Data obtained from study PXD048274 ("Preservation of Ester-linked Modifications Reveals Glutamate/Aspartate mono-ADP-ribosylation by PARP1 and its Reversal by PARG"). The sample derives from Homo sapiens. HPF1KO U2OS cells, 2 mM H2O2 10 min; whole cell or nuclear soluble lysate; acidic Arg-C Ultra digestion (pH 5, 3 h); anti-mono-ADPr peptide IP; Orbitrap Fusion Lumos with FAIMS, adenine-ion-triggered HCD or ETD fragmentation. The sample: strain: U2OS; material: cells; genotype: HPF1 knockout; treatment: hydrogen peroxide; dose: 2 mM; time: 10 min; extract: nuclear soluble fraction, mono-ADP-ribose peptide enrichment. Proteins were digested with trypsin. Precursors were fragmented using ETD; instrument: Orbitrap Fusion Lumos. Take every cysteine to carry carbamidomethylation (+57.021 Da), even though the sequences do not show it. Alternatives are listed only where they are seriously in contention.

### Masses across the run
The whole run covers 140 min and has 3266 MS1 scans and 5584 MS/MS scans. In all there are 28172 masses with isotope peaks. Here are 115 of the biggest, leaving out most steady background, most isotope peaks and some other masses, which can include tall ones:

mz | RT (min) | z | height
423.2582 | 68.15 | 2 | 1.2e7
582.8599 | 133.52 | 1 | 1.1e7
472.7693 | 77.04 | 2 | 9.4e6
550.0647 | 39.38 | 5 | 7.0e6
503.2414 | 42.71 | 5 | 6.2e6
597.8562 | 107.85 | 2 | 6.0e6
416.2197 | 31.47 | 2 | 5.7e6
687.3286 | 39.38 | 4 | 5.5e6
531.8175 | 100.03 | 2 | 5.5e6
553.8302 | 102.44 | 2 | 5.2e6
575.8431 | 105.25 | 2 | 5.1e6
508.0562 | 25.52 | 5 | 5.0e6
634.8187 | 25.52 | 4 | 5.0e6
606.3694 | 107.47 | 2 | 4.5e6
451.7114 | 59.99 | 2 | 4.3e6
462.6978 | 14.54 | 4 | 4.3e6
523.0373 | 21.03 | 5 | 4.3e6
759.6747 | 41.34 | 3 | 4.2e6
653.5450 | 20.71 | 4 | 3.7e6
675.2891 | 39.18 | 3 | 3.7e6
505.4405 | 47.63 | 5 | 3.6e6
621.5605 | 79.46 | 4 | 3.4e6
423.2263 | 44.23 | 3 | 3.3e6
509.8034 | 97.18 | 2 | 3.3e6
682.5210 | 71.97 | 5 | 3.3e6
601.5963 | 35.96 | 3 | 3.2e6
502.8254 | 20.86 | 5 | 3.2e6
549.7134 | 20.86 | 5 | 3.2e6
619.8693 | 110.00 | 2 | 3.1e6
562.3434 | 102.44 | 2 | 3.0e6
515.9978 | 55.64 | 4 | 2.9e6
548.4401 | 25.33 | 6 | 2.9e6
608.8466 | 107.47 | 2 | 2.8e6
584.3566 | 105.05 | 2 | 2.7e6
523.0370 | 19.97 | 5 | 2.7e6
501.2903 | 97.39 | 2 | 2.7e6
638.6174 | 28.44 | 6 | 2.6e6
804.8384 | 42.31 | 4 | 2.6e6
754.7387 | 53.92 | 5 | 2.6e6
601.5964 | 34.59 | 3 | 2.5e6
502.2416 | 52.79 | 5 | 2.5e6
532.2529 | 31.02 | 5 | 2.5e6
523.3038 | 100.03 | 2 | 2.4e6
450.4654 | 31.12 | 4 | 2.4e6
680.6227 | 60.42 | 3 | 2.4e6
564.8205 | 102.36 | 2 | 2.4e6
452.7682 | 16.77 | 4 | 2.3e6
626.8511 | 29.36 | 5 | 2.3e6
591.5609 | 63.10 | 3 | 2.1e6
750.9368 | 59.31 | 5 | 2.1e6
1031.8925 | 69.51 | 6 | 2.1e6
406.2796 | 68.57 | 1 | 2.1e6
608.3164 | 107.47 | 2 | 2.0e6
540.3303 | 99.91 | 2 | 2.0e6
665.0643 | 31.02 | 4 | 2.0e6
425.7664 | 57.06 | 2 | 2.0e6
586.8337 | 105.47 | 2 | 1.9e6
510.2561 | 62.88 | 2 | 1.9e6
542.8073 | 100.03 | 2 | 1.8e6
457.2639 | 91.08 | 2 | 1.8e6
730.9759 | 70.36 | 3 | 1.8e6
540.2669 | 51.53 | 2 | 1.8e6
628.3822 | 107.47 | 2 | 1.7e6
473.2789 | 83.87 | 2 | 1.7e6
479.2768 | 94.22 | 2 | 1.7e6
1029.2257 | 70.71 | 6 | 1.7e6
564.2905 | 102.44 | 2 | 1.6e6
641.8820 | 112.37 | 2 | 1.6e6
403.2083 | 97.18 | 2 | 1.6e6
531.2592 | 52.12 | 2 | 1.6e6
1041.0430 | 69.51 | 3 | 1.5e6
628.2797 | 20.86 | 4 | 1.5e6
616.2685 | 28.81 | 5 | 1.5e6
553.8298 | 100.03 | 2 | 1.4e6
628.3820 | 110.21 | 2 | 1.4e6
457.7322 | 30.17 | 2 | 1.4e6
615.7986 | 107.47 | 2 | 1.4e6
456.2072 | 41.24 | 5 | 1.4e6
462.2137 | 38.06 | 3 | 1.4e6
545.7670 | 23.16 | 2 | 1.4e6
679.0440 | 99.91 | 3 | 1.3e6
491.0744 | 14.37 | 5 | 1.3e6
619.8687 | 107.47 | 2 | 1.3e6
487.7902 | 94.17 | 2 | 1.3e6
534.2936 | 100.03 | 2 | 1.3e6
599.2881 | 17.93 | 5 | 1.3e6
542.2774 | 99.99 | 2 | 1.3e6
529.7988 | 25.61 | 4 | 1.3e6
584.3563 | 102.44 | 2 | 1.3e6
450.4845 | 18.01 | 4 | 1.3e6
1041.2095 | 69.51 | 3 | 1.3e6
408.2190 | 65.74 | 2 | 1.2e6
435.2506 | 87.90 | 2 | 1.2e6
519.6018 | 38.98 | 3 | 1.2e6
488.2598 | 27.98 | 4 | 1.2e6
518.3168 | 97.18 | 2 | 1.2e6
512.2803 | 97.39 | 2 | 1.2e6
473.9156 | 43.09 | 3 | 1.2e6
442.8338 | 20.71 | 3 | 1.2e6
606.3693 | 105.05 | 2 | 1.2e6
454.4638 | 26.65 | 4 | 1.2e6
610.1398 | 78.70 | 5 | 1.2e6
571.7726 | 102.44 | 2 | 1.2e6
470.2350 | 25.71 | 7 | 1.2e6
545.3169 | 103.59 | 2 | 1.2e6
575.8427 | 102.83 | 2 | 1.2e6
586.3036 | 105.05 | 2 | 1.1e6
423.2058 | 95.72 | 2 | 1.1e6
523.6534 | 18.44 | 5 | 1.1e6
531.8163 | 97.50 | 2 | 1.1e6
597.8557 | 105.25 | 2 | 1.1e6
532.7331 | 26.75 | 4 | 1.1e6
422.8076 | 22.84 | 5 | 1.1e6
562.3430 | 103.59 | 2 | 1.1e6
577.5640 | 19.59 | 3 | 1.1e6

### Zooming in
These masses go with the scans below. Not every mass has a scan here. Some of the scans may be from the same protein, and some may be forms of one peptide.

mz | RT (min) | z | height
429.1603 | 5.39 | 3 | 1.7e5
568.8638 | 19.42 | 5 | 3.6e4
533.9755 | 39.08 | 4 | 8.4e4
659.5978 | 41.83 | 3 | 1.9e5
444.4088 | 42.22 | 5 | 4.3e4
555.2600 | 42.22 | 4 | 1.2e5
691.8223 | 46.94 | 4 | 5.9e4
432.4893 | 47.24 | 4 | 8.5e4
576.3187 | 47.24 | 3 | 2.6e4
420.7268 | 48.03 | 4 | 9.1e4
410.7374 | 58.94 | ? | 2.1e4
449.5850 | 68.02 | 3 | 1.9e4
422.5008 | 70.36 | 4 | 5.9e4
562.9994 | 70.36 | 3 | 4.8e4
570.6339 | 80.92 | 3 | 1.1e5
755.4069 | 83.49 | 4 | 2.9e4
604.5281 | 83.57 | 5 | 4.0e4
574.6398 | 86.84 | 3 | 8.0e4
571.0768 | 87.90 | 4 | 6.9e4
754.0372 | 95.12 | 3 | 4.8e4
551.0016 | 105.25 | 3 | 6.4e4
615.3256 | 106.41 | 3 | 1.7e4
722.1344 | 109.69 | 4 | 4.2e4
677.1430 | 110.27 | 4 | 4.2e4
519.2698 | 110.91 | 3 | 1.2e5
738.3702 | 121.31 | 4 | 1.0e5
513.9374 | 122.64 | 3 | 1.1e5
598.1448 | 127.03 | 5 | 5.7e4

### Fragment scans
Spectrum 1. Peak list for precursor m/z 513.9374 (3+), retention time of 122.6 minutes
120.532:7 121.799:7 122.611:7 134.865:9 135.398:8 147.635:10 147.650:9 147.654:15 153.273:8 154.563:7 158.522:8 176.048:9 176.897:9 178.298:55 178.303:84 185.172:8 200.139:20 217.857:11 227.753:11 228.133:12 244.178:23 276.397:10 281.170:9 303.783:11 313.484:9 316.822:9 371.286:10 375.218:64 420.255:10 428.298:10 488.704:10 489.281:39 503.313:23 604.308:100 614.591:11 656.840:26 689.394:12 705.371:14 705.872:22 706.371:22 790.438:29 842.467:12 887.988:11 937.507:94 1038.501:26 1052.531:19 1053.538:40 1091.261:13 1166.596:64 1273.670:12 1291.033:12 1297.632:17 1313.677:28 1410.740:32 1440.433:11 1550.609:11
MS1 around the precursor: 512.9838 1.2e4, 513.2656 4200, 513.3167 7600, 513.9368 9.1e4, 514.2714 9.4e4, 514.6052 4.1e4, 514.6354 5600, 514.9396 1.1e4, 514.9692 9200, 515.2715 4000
Candidates, best first:
  NLPFDFTWKMLK | 99%
Identified fragments: 244.178 -> z2; 375.218 -> z3; 503.313 -> z4; 689.394 -> z5; 790.438 -> z6; 937.507 -> z7; 1052.531 -> z8; 705.371 -> z11(2+); 489.281 -> c4; 604.308 -> c5; 1038.501 -> c8; 1166.596 -> c9; 1297.632 -> c10; 1053.538 -> z8+H; 1410.740 -> z11+H; 705.872 -> z11(2+) M+1; 706.371 -> z11(2+) M+2

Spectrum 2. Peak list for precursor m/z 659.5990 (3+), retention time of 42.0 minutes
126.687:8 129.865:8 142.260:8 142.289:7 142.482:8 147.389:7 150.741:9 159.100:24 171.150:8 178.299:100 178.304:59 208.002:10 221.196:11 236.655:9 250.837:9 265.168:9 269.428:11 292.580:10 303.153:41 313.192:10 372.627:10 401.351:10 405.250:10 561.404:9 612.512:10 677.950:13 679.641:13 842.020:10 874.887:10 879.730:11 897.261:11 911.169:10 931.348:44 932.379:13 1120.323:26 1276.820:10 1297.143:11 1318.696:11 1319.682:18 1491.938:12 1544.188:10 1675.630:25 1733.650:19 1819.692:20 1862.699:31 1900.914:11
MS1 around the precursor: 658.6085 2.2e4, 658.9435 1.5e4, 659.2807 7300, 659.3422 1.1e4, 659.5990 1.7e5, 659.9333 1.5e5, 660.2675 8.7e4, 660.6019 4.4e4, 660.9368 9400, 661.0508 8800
Candidates, best first: no confident match

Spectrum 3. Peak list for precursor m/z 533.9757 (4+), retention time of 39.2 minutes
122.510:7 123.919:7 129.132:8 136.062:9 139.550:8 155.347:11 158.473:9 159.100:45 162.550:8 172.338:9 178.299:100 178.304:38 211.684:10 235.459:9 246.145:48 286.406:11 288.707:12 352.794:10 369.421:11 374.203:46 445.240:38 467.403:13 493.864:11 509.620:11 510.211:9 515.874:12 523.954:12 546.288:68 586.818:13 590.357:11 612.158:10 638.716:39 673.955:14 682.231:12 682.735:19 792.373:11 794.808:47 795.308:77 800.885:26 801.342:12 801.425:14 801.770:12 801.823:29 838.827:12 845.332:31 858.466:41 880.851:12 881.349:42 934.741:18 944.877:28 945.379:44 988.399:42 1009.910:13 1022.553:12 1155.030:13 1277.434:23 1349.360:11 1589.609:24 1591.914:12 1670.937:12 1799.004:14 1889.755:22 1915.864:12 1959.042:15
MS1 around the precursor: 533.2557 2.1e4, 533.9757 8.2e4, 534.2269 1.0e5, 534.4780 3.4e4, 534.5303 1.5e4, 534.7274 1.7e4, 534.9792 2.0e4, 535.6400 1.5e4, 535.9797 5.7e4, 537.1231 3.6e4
Candidates, best first: unidentified

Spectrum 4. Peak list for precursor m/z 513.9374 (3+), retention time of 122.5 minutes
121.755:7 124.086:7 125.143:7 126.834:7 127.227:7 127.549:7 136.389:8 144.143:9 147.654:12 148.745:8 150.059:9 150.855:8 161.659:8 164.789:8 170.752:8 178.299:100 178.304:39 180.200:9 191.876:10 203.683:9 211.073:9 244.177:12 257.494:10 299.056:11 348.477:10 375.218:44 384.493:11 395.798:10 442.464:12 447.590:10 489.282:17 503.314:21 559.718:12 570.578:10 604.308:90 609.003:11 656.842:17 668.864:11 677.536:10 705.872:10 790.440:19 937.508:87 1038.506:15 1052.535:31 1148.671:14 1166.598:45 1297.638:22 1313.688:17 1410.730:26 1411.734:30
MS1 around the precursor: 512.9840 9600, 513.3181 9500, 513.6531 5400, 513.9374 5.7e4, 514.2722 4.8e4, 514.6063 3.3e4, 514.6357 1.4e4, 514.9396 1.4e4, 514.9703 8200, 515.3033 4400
Same precursor as scan 1 and at about the same time. Shared peaks include that scan's c9, c10, z2, z3, z4, z6, z7 and z8.
Candidates, best first:
  NLPFDFTWKMLK | 95%
Identified fragments: 244.177 -> z2; 375.218 -> z3; 503.314 -> z4; 790.440 -> z6; 937.508 -> z7; 1052.535 -> z8; 489.282 -> c4; 604.308 -> c5; 1038.506 -> c8; 1166.598 -> c9; 1297.638 -> c10; 1410.730 -> c11; 705.872 -> c11(2+); 1411.734 -> c11 M+1

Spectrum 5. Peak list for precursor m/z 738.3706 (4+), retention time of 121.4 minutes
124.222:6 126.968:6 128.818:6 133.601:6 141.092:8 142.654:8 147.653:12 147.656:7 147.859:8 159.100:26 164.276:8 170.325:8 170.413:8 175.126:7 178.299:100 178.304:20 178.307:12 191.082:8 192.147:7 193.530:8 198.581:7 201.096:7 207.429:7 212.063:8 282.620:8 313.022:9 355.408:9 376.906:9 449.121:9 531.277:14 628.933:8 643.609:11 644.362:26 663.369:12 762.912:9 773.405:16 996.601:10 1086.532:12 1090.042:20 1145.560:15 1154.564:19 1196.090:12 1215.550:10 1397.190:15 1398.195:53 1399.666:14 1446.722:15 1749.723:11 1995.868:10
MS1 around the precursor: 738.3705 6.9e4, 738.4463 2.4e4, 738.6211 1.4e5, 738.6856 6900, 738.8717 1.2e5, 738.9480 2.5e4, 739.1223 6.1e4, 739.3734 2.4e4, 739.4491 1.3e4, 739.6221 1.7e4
Candidates, best first:
  IDTPSLEEPSDLEELEQFAKTFKQR | 90%
Identified fragments: 159.100 -> z1; 663.369 -> z5; 1090.042 -> z18(2+); 1154.564 -> z19(2+); 531.277 -> c5; 644.362 -> c6; 773.405 -> c7; 1086.532 -> c10; 1397.190 -> c24(2+)

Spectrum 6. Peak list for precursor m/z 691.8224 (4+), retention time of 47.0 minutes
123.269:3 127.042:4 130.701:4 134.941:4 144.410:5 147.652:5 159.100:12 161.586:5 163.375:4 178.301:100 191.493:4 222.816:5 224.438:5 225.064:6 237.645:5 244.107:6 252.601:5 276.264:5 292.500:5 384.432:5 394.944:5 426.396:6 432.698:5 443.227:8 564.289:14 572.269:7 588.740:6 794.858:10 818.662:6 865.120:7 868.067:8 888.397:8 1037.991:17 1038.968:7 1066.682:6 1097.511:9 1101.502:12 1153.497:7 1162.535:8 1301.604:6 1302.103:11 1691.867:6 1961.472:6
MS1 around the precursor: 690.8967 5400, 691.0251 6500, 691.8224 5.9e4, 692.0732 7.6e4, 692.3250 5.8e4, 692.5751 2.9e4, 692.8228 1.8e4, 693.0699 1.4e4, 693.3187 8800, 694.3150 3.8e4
Candidates, best first:
  FEGGRKPDSWDGNREPGPGHEHFR | 60%
Identified fragments: 1162.535 -> y10; 159.100 -> z1; 443.227 -> z3; 572.269 -> z4; 794.858 -> z14(2+); 1101.502 -> z19(2+); 564.289 -> c5; 1097.511 -> c20(2+)

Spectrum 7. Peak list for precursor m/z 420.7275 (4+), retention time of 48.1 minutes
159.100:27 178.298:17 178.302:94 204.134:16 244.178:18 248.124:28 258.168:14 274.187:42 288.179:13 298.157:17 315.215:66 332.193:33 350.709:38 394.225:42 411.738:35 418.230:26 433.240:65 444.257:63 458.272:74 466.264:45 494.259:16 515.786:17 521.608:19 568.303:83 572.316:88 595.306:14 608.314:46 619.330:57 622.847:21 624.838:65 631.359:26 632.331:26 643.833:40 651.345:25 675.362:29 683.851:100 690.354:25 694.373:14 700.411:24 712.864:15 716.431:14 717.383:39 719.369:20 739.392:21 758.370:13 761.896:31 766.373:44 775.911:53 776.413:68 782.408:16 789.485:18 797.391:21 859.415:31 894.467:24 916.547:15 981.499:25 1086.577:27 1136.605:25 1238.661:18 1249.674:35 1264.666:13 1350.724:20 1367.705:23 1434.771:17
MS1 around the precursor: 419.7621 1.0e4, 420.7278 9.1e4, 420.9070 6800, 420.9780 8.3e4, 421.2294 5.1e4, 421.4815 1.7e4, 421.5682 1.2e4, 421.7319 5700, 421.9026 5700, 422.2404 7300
Candidates, best first:
  SVQTFADKSKQEALK | 99%
Identified fragments: 716.431 -> y6; 244.178 -> z2; 315.215 -> z3; 444.257 -> z4; 572.316 -> z5; 700.411 -> z6; 350.709 -> z6(2+); 394.225 -> z7(2+); 458.272 -> z8(2+); 515.786 -> z9(2+); 624.838 -> z11(2+); 675.362 -> z12(2+); 739.392 -> z13(2+); 204.134 -> c2; 332.193 -> c3; 433.240 -> c4; 651.345 -> c6; 766.373 -> c7; 894.467 -> c8; 981.499 -> c9; 619.330 -> c11(2+); 683.851 -> c12(2+); 719.369 -> c13(2+); 775.911 -> c14(2+); 916.547 -> z8+H; 1249.674 -> z11+H; 1350.724 -> z12+H; 776.413 -> c14(2+) M+1

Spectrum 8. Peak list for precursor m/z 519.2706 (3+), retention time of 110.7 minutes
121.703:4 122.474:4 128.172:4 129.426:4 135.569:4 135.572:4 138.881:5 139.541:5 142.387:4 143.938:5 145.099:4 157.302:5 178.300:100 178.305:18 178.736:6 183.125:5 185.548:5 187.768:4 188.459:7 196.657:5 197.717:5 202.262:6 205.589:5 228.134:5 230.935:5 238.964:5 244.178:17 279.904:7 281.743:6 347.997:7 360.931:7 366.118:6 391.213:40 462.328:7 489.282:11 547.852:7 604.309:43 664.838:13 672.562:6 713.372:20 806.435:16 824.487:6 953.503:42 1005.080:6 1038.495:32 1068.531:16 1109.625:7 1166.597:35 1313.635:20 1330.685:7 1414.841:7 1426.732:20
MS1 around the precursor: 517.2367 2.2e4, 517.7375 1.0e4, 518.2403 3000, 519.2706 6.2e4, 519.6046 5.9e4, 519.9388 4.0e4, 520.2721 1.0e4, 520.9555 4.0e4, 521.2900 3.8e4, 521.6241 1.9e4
Relative to scan 1, the neutral mass is about 16.00 Da heavier. Recurring here: that scan's c4, c5, c8, c9 and z2. Shifted by that mass: scan 1's c10 to 1313.635, z3 to 391.213, z6 to 806.435, z7 to 953.503, z8 to 1068.531.
Candidates, best first:
  NLPFDFTWKM(+15.99)LK | 99%
Identified fragments: 244.178 -> z2; 391.213 -> z3; 806.435 -> z6; 953.503 -> z7; 1068.531 -> z8; 713.372 -> z11(2+); 489.282 -> c4; 604.309 -> c5; 1038.495 -> c8; 1166.597 -> c9; 1313.635 -> c10

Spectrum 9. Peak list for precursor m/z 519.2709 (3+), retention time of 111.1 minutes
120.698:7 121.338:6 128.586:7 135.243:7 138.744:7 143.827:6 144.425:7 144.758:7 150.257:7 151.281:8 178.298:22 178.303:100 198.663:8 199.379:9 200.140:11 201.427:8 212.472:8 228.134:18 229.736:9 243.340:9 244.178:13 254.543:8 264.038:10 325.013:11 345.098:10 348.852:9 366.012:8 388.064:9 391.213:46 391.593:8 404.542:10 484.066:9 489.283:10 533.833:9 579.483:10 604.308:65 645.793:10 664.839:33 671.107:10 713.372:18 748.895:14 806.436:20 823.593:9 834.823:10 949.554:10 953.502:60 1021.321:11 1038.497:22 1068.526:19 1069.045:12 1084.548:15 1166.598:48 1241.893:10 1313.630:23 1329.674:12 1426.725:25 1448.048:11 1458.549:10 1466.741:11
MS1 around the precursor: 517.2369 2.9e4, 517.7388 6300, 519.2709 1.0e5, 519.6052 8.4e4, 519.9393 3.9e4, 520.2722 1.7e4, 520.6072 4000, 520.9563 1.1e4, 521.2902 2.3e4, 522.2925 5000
Same precursor as scan 8 and at about the same time. Shared peaks include that scan's c9, c10, z2, z3, z6, z7, z8 and z11(2+).
Candidates, best first:
  NLPFDFTWKM(+15.99)LK | 99%
Identified fragments: 1084.548 -> y8; 244.178 -> z2; 391.213 -> z3; 806.436 -> z6; 953.502 -> z7; 1068.526 -> z8; 713.372 -> z11(2+); 489.283 -> c4; 604.308 -> c5; 1038.497 -> c8; 1166.598 -> c9; 1313.630 -> c10; 1426.725 -> c11

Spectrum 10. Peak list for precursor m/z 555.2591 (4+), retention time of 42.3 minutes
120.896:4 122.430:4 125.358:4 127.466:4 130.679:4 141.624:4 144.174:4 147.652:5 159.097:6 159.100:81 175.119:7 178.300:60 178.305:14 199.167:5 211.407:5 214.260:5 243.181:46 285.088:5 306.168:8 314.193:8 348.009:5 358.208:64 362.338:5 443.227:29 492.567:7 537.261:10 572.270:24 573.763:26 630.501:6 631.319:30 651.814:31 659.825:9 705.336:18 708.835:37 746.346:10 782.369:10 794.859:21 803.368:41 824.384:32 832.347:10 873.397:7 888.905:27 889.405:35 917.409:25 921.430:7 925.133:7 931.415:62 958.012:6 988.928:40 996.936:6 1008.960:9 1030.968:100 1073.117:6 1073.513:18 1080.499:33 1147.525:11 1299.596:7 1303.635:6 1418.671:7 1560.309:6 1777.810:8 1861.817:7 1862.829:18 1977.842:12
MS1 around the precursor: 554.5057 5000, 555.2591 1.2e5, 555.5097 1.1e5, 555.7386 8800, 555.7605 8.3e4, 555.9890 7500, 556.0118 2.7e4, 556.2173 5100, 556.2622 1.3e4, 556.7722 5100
Candidates, best first:
  KPDSWDGNREPGPGHEHFR | 99%
Identified fragments: 175.119 -> y1; 782.369 -> y6; 159.100 -> z1; 306.168 -> z2; 443.227 -> z3; 572.270 -> z4; 573.763 -> z10(2+); 651.814 -> z11(2+); 708.835 -> z12(2+); 794.859 -> z14(2+); 1861.817 -> z16; 931.415 -> z16(2+); 988.928 -> z17(2+); 243.181 -> c2; 358.208 -> c3; 631.319 -> c5; 746.346 -> c6; 803.368 -> c7; 917.409 -> c8; 1073.513 -> c9; 537.261 -> c9(2+); 1299.596 -> c11; 824.384 -> c15(2+); 888.905 -> c16(2+); 1030.968 -> c18(2+); 921.430 -> z8+H; 1147.525 -> z10+H; 1303.635 -> z11+H; 1862.829 -> z16+H; 889.405 -> c16(2+) M+1

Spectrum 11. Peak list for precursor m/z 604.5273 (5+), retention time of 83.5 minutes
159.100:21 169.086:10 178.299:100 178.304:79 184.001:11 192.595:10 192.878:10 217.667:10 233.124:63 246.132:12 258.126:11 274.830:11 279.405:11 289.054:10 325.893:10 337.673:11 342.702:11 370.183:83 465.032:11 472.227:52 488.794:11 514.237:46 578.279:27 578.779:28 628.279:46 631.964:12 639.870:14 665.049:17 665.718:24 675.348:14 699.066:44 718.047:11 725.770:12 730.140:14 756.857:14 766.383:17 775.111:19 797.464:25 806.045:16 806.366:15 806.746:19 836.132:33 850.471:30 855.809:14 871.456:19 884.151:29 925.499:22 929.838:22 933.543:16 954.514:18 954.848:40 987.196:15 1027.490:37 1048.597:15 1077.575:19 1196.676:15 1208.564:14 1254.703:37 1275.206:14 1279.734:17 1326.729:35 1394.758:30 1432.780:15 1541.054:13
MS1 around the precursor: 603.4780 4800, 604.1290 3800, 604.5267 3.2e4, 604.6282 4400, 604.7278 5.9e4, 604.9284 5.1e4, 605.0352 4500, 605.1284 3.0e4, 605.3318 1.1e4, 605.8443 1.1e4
Candidates, best first:
  SQHSGNAQVTQTKFLPNAPKALIVEPSR | 99%
Identified fragments: 159.100 -> z1; 246.132 -> z2; 472.227 -> z4; 797.464 -> z7; 639.870 -> z12(2+); 665.049 -> z18(3+); 1196.676 -> z22(2+); 836.132 -> z23(3+); 884.151 -> z25(3+); 929.838 -> z26(3+); 233.124 -> c2; 370.183 -> c3; 514.237 -> c5; 628.279 -> c6; 1027.490 -> c10; 578.279 -> c11(2+); 766.383 -> c14(2+); 871.456 -> c16(2+); 675.348 -> c19(3+); 718.047 -> c20(3+); 925.499 -> c26(3+); 954.514 -> c27(3+); 1279.734 -> z12+H; 578.779 -> c11(2+) M+1; 954.848 -> c27(3+) M+1

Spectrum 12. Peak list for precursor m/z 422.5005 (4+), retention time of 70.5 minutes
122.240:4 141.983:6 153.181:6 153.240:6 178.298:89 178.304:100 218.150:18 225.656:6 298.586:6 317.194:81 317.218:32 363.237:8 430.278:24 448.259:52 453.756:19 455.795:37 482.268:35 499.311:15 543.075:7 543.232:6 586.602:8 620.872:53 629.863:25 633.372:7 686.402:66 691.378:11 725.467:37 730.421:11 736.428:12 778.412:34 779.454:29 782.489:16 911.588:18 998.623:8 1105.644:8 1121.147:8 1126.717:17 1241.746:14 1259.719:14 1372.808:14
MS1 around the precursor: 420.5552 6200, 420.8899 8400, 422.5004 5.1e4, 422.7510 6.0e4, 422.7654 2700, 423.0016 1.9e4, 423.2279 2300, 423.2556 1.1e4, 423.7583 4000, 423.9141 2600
Candidates, best first:
  TVVMDKSKGVPVISVK | 99%
Identified fragments: 317.194 -> z3; 430.278 -> z4; 725.467 -> z7; 363.237 -> z7(2+); 782.489 -> z8; 455.795 -> z9(2+); 499.311 -> z10(2+); 620.872 -> z12(2+); 218.150 -> c2; 317.218 -> c3; 448.259 -> c4; 691.378 -> c6; 778.412 -> c7; 453.756 -> c8(2+); 482.268 -> c9(2+); 629.863 -> c12(2+); 686.402 -> c13(2+); 779.454 -> c15(2+); 911.588 -> z9+H; 998.623 -> z10+H; 1126.717 -> z11+H; 1241.746 -> z12+H

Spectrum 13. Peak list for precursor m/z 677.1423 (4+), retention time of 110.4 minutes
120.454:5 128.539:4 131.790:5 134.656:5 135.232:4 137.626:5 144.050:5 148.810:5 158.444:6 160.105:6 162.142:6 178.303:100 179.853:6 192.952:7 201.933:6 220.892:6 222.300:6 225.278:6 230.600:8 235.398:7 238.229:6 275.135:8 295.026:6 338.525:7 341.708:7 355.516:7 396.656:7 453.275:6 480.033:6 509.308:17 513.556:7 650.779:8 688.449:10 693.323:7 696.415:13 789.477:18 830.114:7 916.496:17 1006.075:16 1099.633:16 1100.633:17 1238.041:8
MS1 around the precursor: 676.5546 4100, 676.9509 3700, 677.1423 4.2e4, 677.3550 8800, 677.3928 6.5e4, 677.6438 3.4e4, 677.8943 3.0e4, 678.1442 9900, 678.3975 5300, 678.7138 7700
Candidates, best first:
  YISKM(+15.99)FLRGDSVIVVLRNPLIAGK | 60%
Identified fragments: 696.415 -> z7; 688.449 -> z13(2+); 789.477 -> z15(2+); 1099.633 -> z20(2+); 509.308 -> c4; 916.496 -> c7; 1006.075 -> c17(2+)

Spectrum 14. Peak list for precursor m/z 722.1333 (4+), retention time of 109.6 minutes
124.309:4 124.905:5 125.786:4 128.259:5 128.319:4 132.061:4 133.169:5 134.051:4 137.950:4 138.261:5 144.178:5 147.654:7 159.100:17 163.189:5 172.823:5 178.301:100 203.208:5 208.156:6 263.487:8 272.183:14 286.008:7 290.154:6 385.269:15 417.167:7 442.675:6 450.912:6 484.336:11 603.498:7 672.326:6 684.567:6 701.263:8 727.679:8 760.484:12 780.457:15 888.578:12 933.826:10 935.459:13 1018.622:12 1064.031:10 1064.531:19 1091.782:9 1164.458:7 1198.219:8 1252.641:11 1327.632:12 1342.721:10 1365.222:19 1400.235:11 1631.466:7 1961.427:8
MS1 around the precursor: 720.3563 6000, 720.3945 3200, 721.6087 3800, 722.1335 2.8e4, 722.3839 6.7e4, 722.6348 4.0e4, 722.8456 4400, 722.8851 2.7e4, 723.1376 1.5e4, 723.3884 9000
Candidates, best first:
  ADTQTYQPYNKDWIKEKIYVLLR | 90%
Identified fragments: 159.100 -> z1; 272.183 -> z2; 385.269 -> z3; 484.336 -> z4; 760.484 -> z6; 888.578 -> z7; 780.457 -> z12(2+); 1327.632 -> c11; 935.459 -> c15(2+); 1064.031 -> c17(2+); 1018.622 -> z8+H; 1064.531 -> c17(2+) M+1

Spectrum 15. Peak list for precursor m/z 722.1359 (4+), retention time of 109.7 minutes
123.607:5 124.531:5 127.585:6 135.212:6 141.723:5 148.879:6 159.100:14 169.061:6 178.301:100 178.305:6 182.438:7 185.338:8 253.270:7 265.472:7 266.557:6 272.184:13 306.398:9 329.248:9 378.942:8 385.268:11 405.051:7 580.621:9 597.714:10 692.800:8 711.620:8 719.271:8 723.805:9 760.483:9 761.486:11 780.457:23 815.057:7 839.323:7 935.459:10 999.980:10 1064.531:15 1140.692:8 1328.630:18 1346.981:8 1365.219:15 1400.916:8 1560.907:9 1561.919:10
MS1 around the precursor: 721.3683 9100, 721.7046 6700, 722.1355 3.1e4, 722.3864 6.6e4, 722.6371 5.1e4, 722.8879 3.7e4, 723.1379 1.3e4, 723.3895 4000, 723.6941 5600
The same precursor as scan 14 and at about the same time. Recurring here: scan 14's c15(2+), z1, z2, z3, z6 and z12(2+).
Candidates, best first:
  ADTQTYQPYNKDWIKEKIYVLLR | 90%
Identified fragments: 159.100 -> z1; 272.184 -> z2; 385.268 -> z3; 760.483 -> z6; 780.457 -> z12(2+); 935.459 -> c15(2+); 999.980 -> c16(2+); 761.486 -> z6+H; 1560.907 -> z12+H; 1561.919 -> z12+H M+1

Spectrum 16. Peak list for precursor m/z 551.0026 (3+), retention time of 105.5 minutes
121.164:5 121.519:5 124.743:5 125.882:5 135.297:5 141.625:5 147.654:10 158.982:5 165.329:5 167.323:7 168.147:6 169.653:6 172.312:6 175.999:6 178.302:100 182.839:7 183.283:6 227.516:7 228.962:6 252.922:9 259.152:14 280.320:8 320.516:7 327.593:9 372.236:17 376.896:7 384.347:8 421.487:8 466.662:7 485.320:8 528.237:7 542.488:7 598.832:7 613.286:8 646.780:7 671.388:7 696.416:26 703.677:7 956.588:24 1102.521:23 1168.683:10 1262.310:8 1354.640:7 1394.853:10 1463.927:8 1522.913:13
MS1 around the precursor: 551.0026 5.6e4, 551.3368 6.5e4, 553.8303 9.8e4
Candidates, best first:
  GDSVIVVLRNPLIAGK | 90%
Identified fragments: 259.152 -> z3; 372.236 -> z4; 485.320 -> z5; 696.416 -> z7; 956.588 -> c9; 1463.927 -> z14+H

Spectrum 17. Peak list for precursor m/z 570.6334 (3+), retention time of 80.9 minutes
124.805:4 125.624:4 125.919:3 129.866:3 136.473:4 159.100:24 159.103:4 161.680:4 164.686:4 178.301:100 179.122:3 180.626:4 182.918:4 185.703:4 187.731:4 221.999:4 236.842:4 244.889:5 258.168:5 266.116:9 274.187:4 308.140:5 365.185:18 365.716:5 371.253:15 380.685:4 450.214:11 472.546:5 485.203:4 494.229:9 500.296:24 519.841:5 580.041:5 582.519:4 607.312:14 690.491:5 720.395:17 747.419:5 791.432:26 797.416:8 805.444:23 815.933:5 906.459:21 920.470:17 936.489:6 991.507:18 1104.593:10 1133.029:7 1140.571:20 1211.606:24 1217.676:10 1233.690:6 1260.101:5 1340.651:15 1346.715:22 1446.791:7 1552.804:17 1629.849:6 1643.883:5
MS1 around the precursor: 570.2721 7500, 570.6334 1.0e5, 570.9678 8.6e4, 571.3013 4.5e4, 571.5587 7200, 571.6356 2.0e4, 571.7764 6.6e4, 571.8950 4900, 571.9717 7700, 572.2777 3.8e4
Candidates, best first:
  TM(+15.99)VEIIADHPAELVR | 99%
Identified fragments: 274.187 -> y2; 936.489 -> y8; 1233.690 -> y11; 159.100 -> z1; 258.168 -> z2; 371.253 -> z3; 500.296 -> z4; 805.444 -> z7; 920.470 -> z8; 991.507 -> z9; 1104.593 -> z10; 1217.676 -> z11; 1346.715 -> z12; 266.116 -> c2; 365.185 -> c3; 494.229 -> c4; 607.312 -> c5; 720.395 -> c6; 791.432 -> c7; 906.459 -> c8; 1140.571 -> c10; 1211.606 -> c11; 1340.651 -> c12; 1552.804 -> c14; 1446.791 -> z13+H

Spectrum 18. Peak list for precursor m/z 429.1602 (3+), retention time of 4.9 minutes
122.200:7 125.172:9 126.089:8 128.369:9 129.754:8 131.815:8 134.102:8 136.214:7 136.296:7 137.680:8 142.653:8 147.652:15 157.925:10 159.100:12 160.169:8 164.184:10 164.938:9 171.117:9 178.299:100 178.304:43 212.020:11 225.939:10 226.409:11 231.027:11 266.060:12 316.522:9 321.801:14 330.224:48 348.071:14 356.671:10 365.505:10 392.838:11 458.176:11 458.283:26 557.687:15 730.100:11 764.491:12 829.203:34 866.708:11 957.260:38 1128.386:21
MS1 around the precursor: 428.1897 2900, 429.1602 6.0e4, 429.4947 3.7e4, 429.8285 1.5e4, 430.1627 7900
Candidates, best first: unidentified

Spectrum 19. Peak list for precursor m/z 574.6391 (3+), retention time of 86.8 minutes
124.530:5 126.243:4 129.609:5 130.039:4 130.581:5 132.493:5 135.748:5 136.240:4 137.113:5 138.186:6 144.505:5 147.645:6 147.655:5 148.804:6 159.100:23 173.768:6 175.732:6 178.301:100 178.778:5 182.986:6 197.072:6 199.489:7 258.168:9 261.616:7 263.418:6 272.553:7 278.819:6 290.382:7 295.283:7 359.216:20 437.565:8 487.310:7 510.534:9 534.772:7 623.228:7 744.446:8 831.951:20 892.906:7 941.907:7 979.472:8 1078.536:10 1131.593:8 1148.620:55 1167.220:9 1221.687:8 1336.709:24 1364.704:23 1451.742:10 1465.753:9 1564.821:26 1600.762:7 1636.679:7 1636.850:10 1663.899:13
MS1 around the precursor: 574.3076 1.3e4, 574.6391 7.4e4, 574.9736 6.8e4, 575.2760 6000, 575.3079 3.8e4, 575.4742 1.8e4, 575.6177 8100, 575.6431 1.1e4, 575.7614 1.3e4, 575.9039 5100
Candidates, best first:
  ALADDDFLTVTGKTVR | 90%
Identified fragments: 159.100 -> z1; 258.168 -> z2; 359.216 -> z3; 487.310 -> z4; 744.446 -> z7; 979.472 -> c9; 1078.536 -> c10; 1364.704 -> c13; 1465.753 -> c14; 1564.821 -> c15; 1221.687 -> z11+H; 1336.709 -> z12+H; 1451.742 -> z13+H

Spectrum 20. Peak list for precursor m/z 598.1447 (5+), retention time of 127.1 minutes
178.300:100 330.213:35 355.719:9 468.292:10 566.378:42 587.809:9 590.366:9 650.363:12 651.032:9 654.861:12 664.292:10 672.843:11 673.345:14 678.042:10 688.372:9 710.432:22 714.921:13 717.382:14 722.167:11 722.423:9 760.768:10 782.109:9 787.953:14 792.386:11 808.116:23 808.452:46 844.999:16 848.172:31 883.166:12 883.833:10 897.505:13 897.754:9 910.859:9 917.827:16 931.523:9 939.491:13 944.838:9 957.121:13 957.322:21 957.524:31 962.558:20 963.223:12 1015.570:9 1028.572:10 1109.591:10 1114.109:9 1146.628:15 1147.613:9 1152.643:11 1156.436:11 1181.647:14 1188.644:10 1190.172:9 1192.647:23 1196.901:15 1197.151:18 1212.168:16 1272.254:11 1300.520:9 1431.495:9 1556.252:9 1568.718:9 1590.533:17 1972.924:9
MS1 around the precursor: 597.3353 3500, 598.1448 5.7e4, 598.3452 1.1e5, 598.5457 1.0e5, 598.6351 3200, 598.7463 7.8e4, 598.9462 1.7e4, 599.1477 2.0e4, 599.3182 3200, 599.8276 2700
Candidates, best first:
  SGVNSELVKRILNFLMHPKPSGKPLPK | 60%
Identified fragments: 566.378 -> z5; 710.432 -> z7; 355.719 -> z7(2+); 468.292 -> z9(2+); 931.523 -> c9; 787.953 -> c14(2+); 808.116 -> c22(3+); 883.166 -> c24(3+); 808.452 -> c22(3+) M+1

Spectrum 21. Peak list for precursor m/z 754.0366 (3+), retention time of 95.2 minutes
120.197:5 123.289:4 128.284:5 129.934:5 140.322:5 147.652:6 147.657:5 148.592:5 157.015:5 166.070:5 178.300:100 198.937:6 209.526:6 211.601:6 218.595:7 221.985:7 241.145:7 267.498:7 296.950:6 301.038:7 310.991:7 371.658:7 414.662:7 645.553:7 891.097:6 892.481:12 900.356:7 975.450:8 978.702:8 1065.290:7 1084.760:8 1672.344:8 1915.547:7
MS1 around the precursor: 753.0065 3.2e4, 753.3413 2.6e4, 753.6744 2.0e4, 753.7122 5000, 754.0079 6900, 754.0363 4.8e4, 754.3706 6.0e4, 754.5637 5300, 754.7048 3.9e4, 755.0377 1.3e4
Candidates, best first: unassigned

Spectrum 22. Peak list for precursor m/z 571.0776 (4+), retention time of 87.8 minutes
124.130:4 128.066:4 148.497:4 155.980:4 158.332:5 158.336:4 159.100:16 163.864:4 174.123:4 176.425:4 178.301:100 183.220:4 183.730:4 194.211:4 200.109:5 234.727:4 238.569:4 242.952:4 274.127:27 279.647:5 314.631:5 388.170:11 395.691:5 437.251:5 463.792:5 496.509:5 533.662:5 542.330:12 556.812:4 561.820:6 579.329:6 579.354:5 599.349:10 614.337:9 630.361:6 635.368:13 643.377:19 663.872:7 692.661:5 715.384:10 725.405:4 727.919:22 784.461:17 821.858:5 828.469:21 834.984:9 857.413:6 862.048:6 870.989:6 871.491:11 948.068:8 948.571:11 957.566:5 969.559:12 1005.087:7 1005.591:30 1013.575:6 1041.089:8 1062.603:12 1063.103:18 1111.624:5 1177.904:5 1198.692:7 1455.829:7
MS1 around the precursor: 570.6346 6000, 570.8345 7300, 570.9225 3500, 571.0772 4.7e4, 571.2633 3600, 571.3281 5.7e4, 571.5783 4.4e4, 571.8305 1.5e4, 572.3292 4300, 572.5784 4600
Candidates, best first:
  SVLQPSQQKLAEKLTILNDR | 99%
Identified fragments: 159.100 -> z1; 274.127 -> z2; 388.170 -> z3; 614.337 -> z5; 715.384 -> z6; 828.469 -> z7; 635.368 -> z11(2+); 870.989 -> z15(2+); 542.330 -> c5; 1013.575 -> c9; 599.349 -> c11(2+); 663.872 -> c12(2+); 727.919 -> c13(2+); 784.461 -> c14(2+); 834.984 -> c15(2+); 948.068 -> c17(2+); 1005.087 -> c18(2+); 1062.603 -> c19(2+); 957.566 -> z8+H; 871.491 -> z15(2+) M+1; 948.571 -> c17(2+) M+1; 1063.103 -> c19(2+) M+1

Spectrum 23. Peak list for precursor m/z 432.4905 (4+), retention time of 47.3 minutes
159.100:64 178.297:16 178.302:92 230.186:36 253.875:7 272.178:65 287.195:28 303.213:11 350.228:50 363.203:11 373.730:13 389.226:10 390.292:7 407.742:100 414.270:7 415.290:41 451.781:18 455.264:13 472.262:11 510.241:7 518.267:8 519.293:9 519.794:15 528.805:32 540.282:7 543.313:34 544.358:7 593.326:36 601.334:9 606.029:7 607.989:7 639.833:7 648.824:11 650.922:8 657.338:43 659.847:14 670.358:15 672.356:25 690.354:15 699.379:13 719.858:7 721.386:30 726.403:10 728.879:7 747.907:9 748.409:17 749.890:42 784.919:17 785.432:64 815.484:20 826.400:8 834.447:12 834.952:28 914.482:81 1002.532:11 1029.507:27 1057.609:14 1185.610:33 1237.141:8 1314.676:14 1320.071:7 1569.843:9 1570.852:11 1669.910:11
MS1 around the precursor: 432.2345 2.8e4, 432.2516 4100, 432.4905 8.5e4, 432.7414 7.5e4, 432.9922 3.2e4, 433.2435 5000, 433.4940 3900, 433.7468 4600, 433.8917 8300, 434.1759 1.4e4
Candidates, best first:
  VLSPEELEDRQKKR | 99%
Identified fragments: 303.213 -> y2; 159.100 -> z1; 287.195 -> z2; 415.290 -> z3; 272.178 -> z4(2+); 350.228 -> z5(2+); 407.742 -> z6(2+); 472.262 -> z7(2+); 528.805 -> z8(2+); 593.326 -> z9(2+); 1314.676 -> z10; 749.890 -> z12(2+); 230.186 -> c2; 414.270 -> c4; 543.313 -> c5; 672.356 -> c6; 785.432 -> c7; 914.482 -> c8; 1029.507 -> c9; 1185.610 -> c10; 657.338 -> c11(2+); 721.386 -> c12(2+); 544.358 -> z4+H; 815.484 -> z6+H; 1057.609 -> z8+H

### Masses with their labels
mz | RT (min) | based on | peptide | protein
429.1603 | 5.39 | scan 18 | not assigned | -
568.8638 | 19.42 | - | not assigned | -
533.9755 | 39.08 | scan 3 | not assigned | -
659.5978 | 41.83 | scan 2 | not assigned | -
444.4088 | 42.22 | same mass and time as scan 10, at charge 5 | KPDSWDGNREPGPGHEHFR | WDR33
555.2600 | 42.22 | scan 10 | KPDSWDGNREPGPGHEHFR | WDR33
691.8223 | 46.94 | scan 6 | FEGGRKPDSWDGNREPGPGHEHFR (uncertain) | WDR33, if the peptide is right
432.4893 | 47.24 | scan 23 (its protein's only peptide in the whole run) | VLSPEELEDRQKKR | CHD1L (rests on one peptide)
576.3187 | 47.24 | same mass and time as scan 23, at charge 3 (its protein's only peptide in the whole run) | VLSPEELEDRQKKR | CHD1L (rests on one peptide)
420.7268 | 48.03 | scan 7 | SVQTFADKSKQEALK | CAPZB
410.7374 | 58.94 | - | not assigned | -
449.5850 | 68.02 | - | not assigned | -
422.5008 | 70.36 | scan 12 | TVVMDKSKGVPVISVK | SAFB
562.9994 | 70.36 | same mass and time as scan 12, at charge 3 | TVVMDKSKGVPVISVK | SAFB
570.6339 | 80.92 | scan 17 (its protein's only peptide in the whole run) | TM(+15.99)VEIIADHPAELVR | RUNX2 (rests on one peptide)
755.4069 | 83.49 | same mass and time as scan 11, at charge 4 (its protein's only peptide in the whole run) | SQHSGNAQVTQTKFLPNAPKALIVEPSR | DDX1 (rests on one peptide)
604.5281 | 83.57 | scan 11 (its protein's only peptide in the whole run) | SQHSGNAQVTQTKFLPNAPKALIVEPSR | DDX1 (rests on one peptide)
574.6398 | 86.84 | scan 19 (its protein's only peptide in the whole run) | ALADDDFLTVTGKTVR | MCM4 (rests on one peptide)
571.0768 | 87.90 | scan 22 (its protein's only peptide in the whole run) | SVLQPSQQKLAEKLTILNDR | NCKAP1 (rests on one peptide)
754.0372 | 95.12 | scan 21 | not assigned | -
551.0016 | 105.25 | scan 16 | GDSVIVVLRNPLIAGK | SNRPD2
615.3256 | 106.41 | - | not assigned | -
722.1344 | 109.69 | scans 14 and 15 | ADTQTYQPYNKDWIKEKIYVLLR | ERH
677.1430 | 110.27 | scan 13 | YISKM(+15.99)FLRGDSVIVVLRNPLIAGK (uncertain) | SNRPD2, if the peptide is right
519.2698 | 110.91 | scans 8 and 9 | NLPFDFTWKM(+15.99)LK | HNRNPM
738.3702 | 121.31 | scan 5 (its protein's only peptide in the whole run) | IDTPSLEEPSDLEELEQFAKTFKQR | POU2F1 (rests on one peptide)
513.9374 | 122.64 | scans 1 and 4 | NLPFDFTWKMLK | HNRNPM
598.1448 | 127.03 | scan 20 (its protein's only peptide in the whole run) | SGVNSELVKRILNFLMHPKPSGKPLPK (uncertain) | DEK, if the peptide is right (rests on one peptide)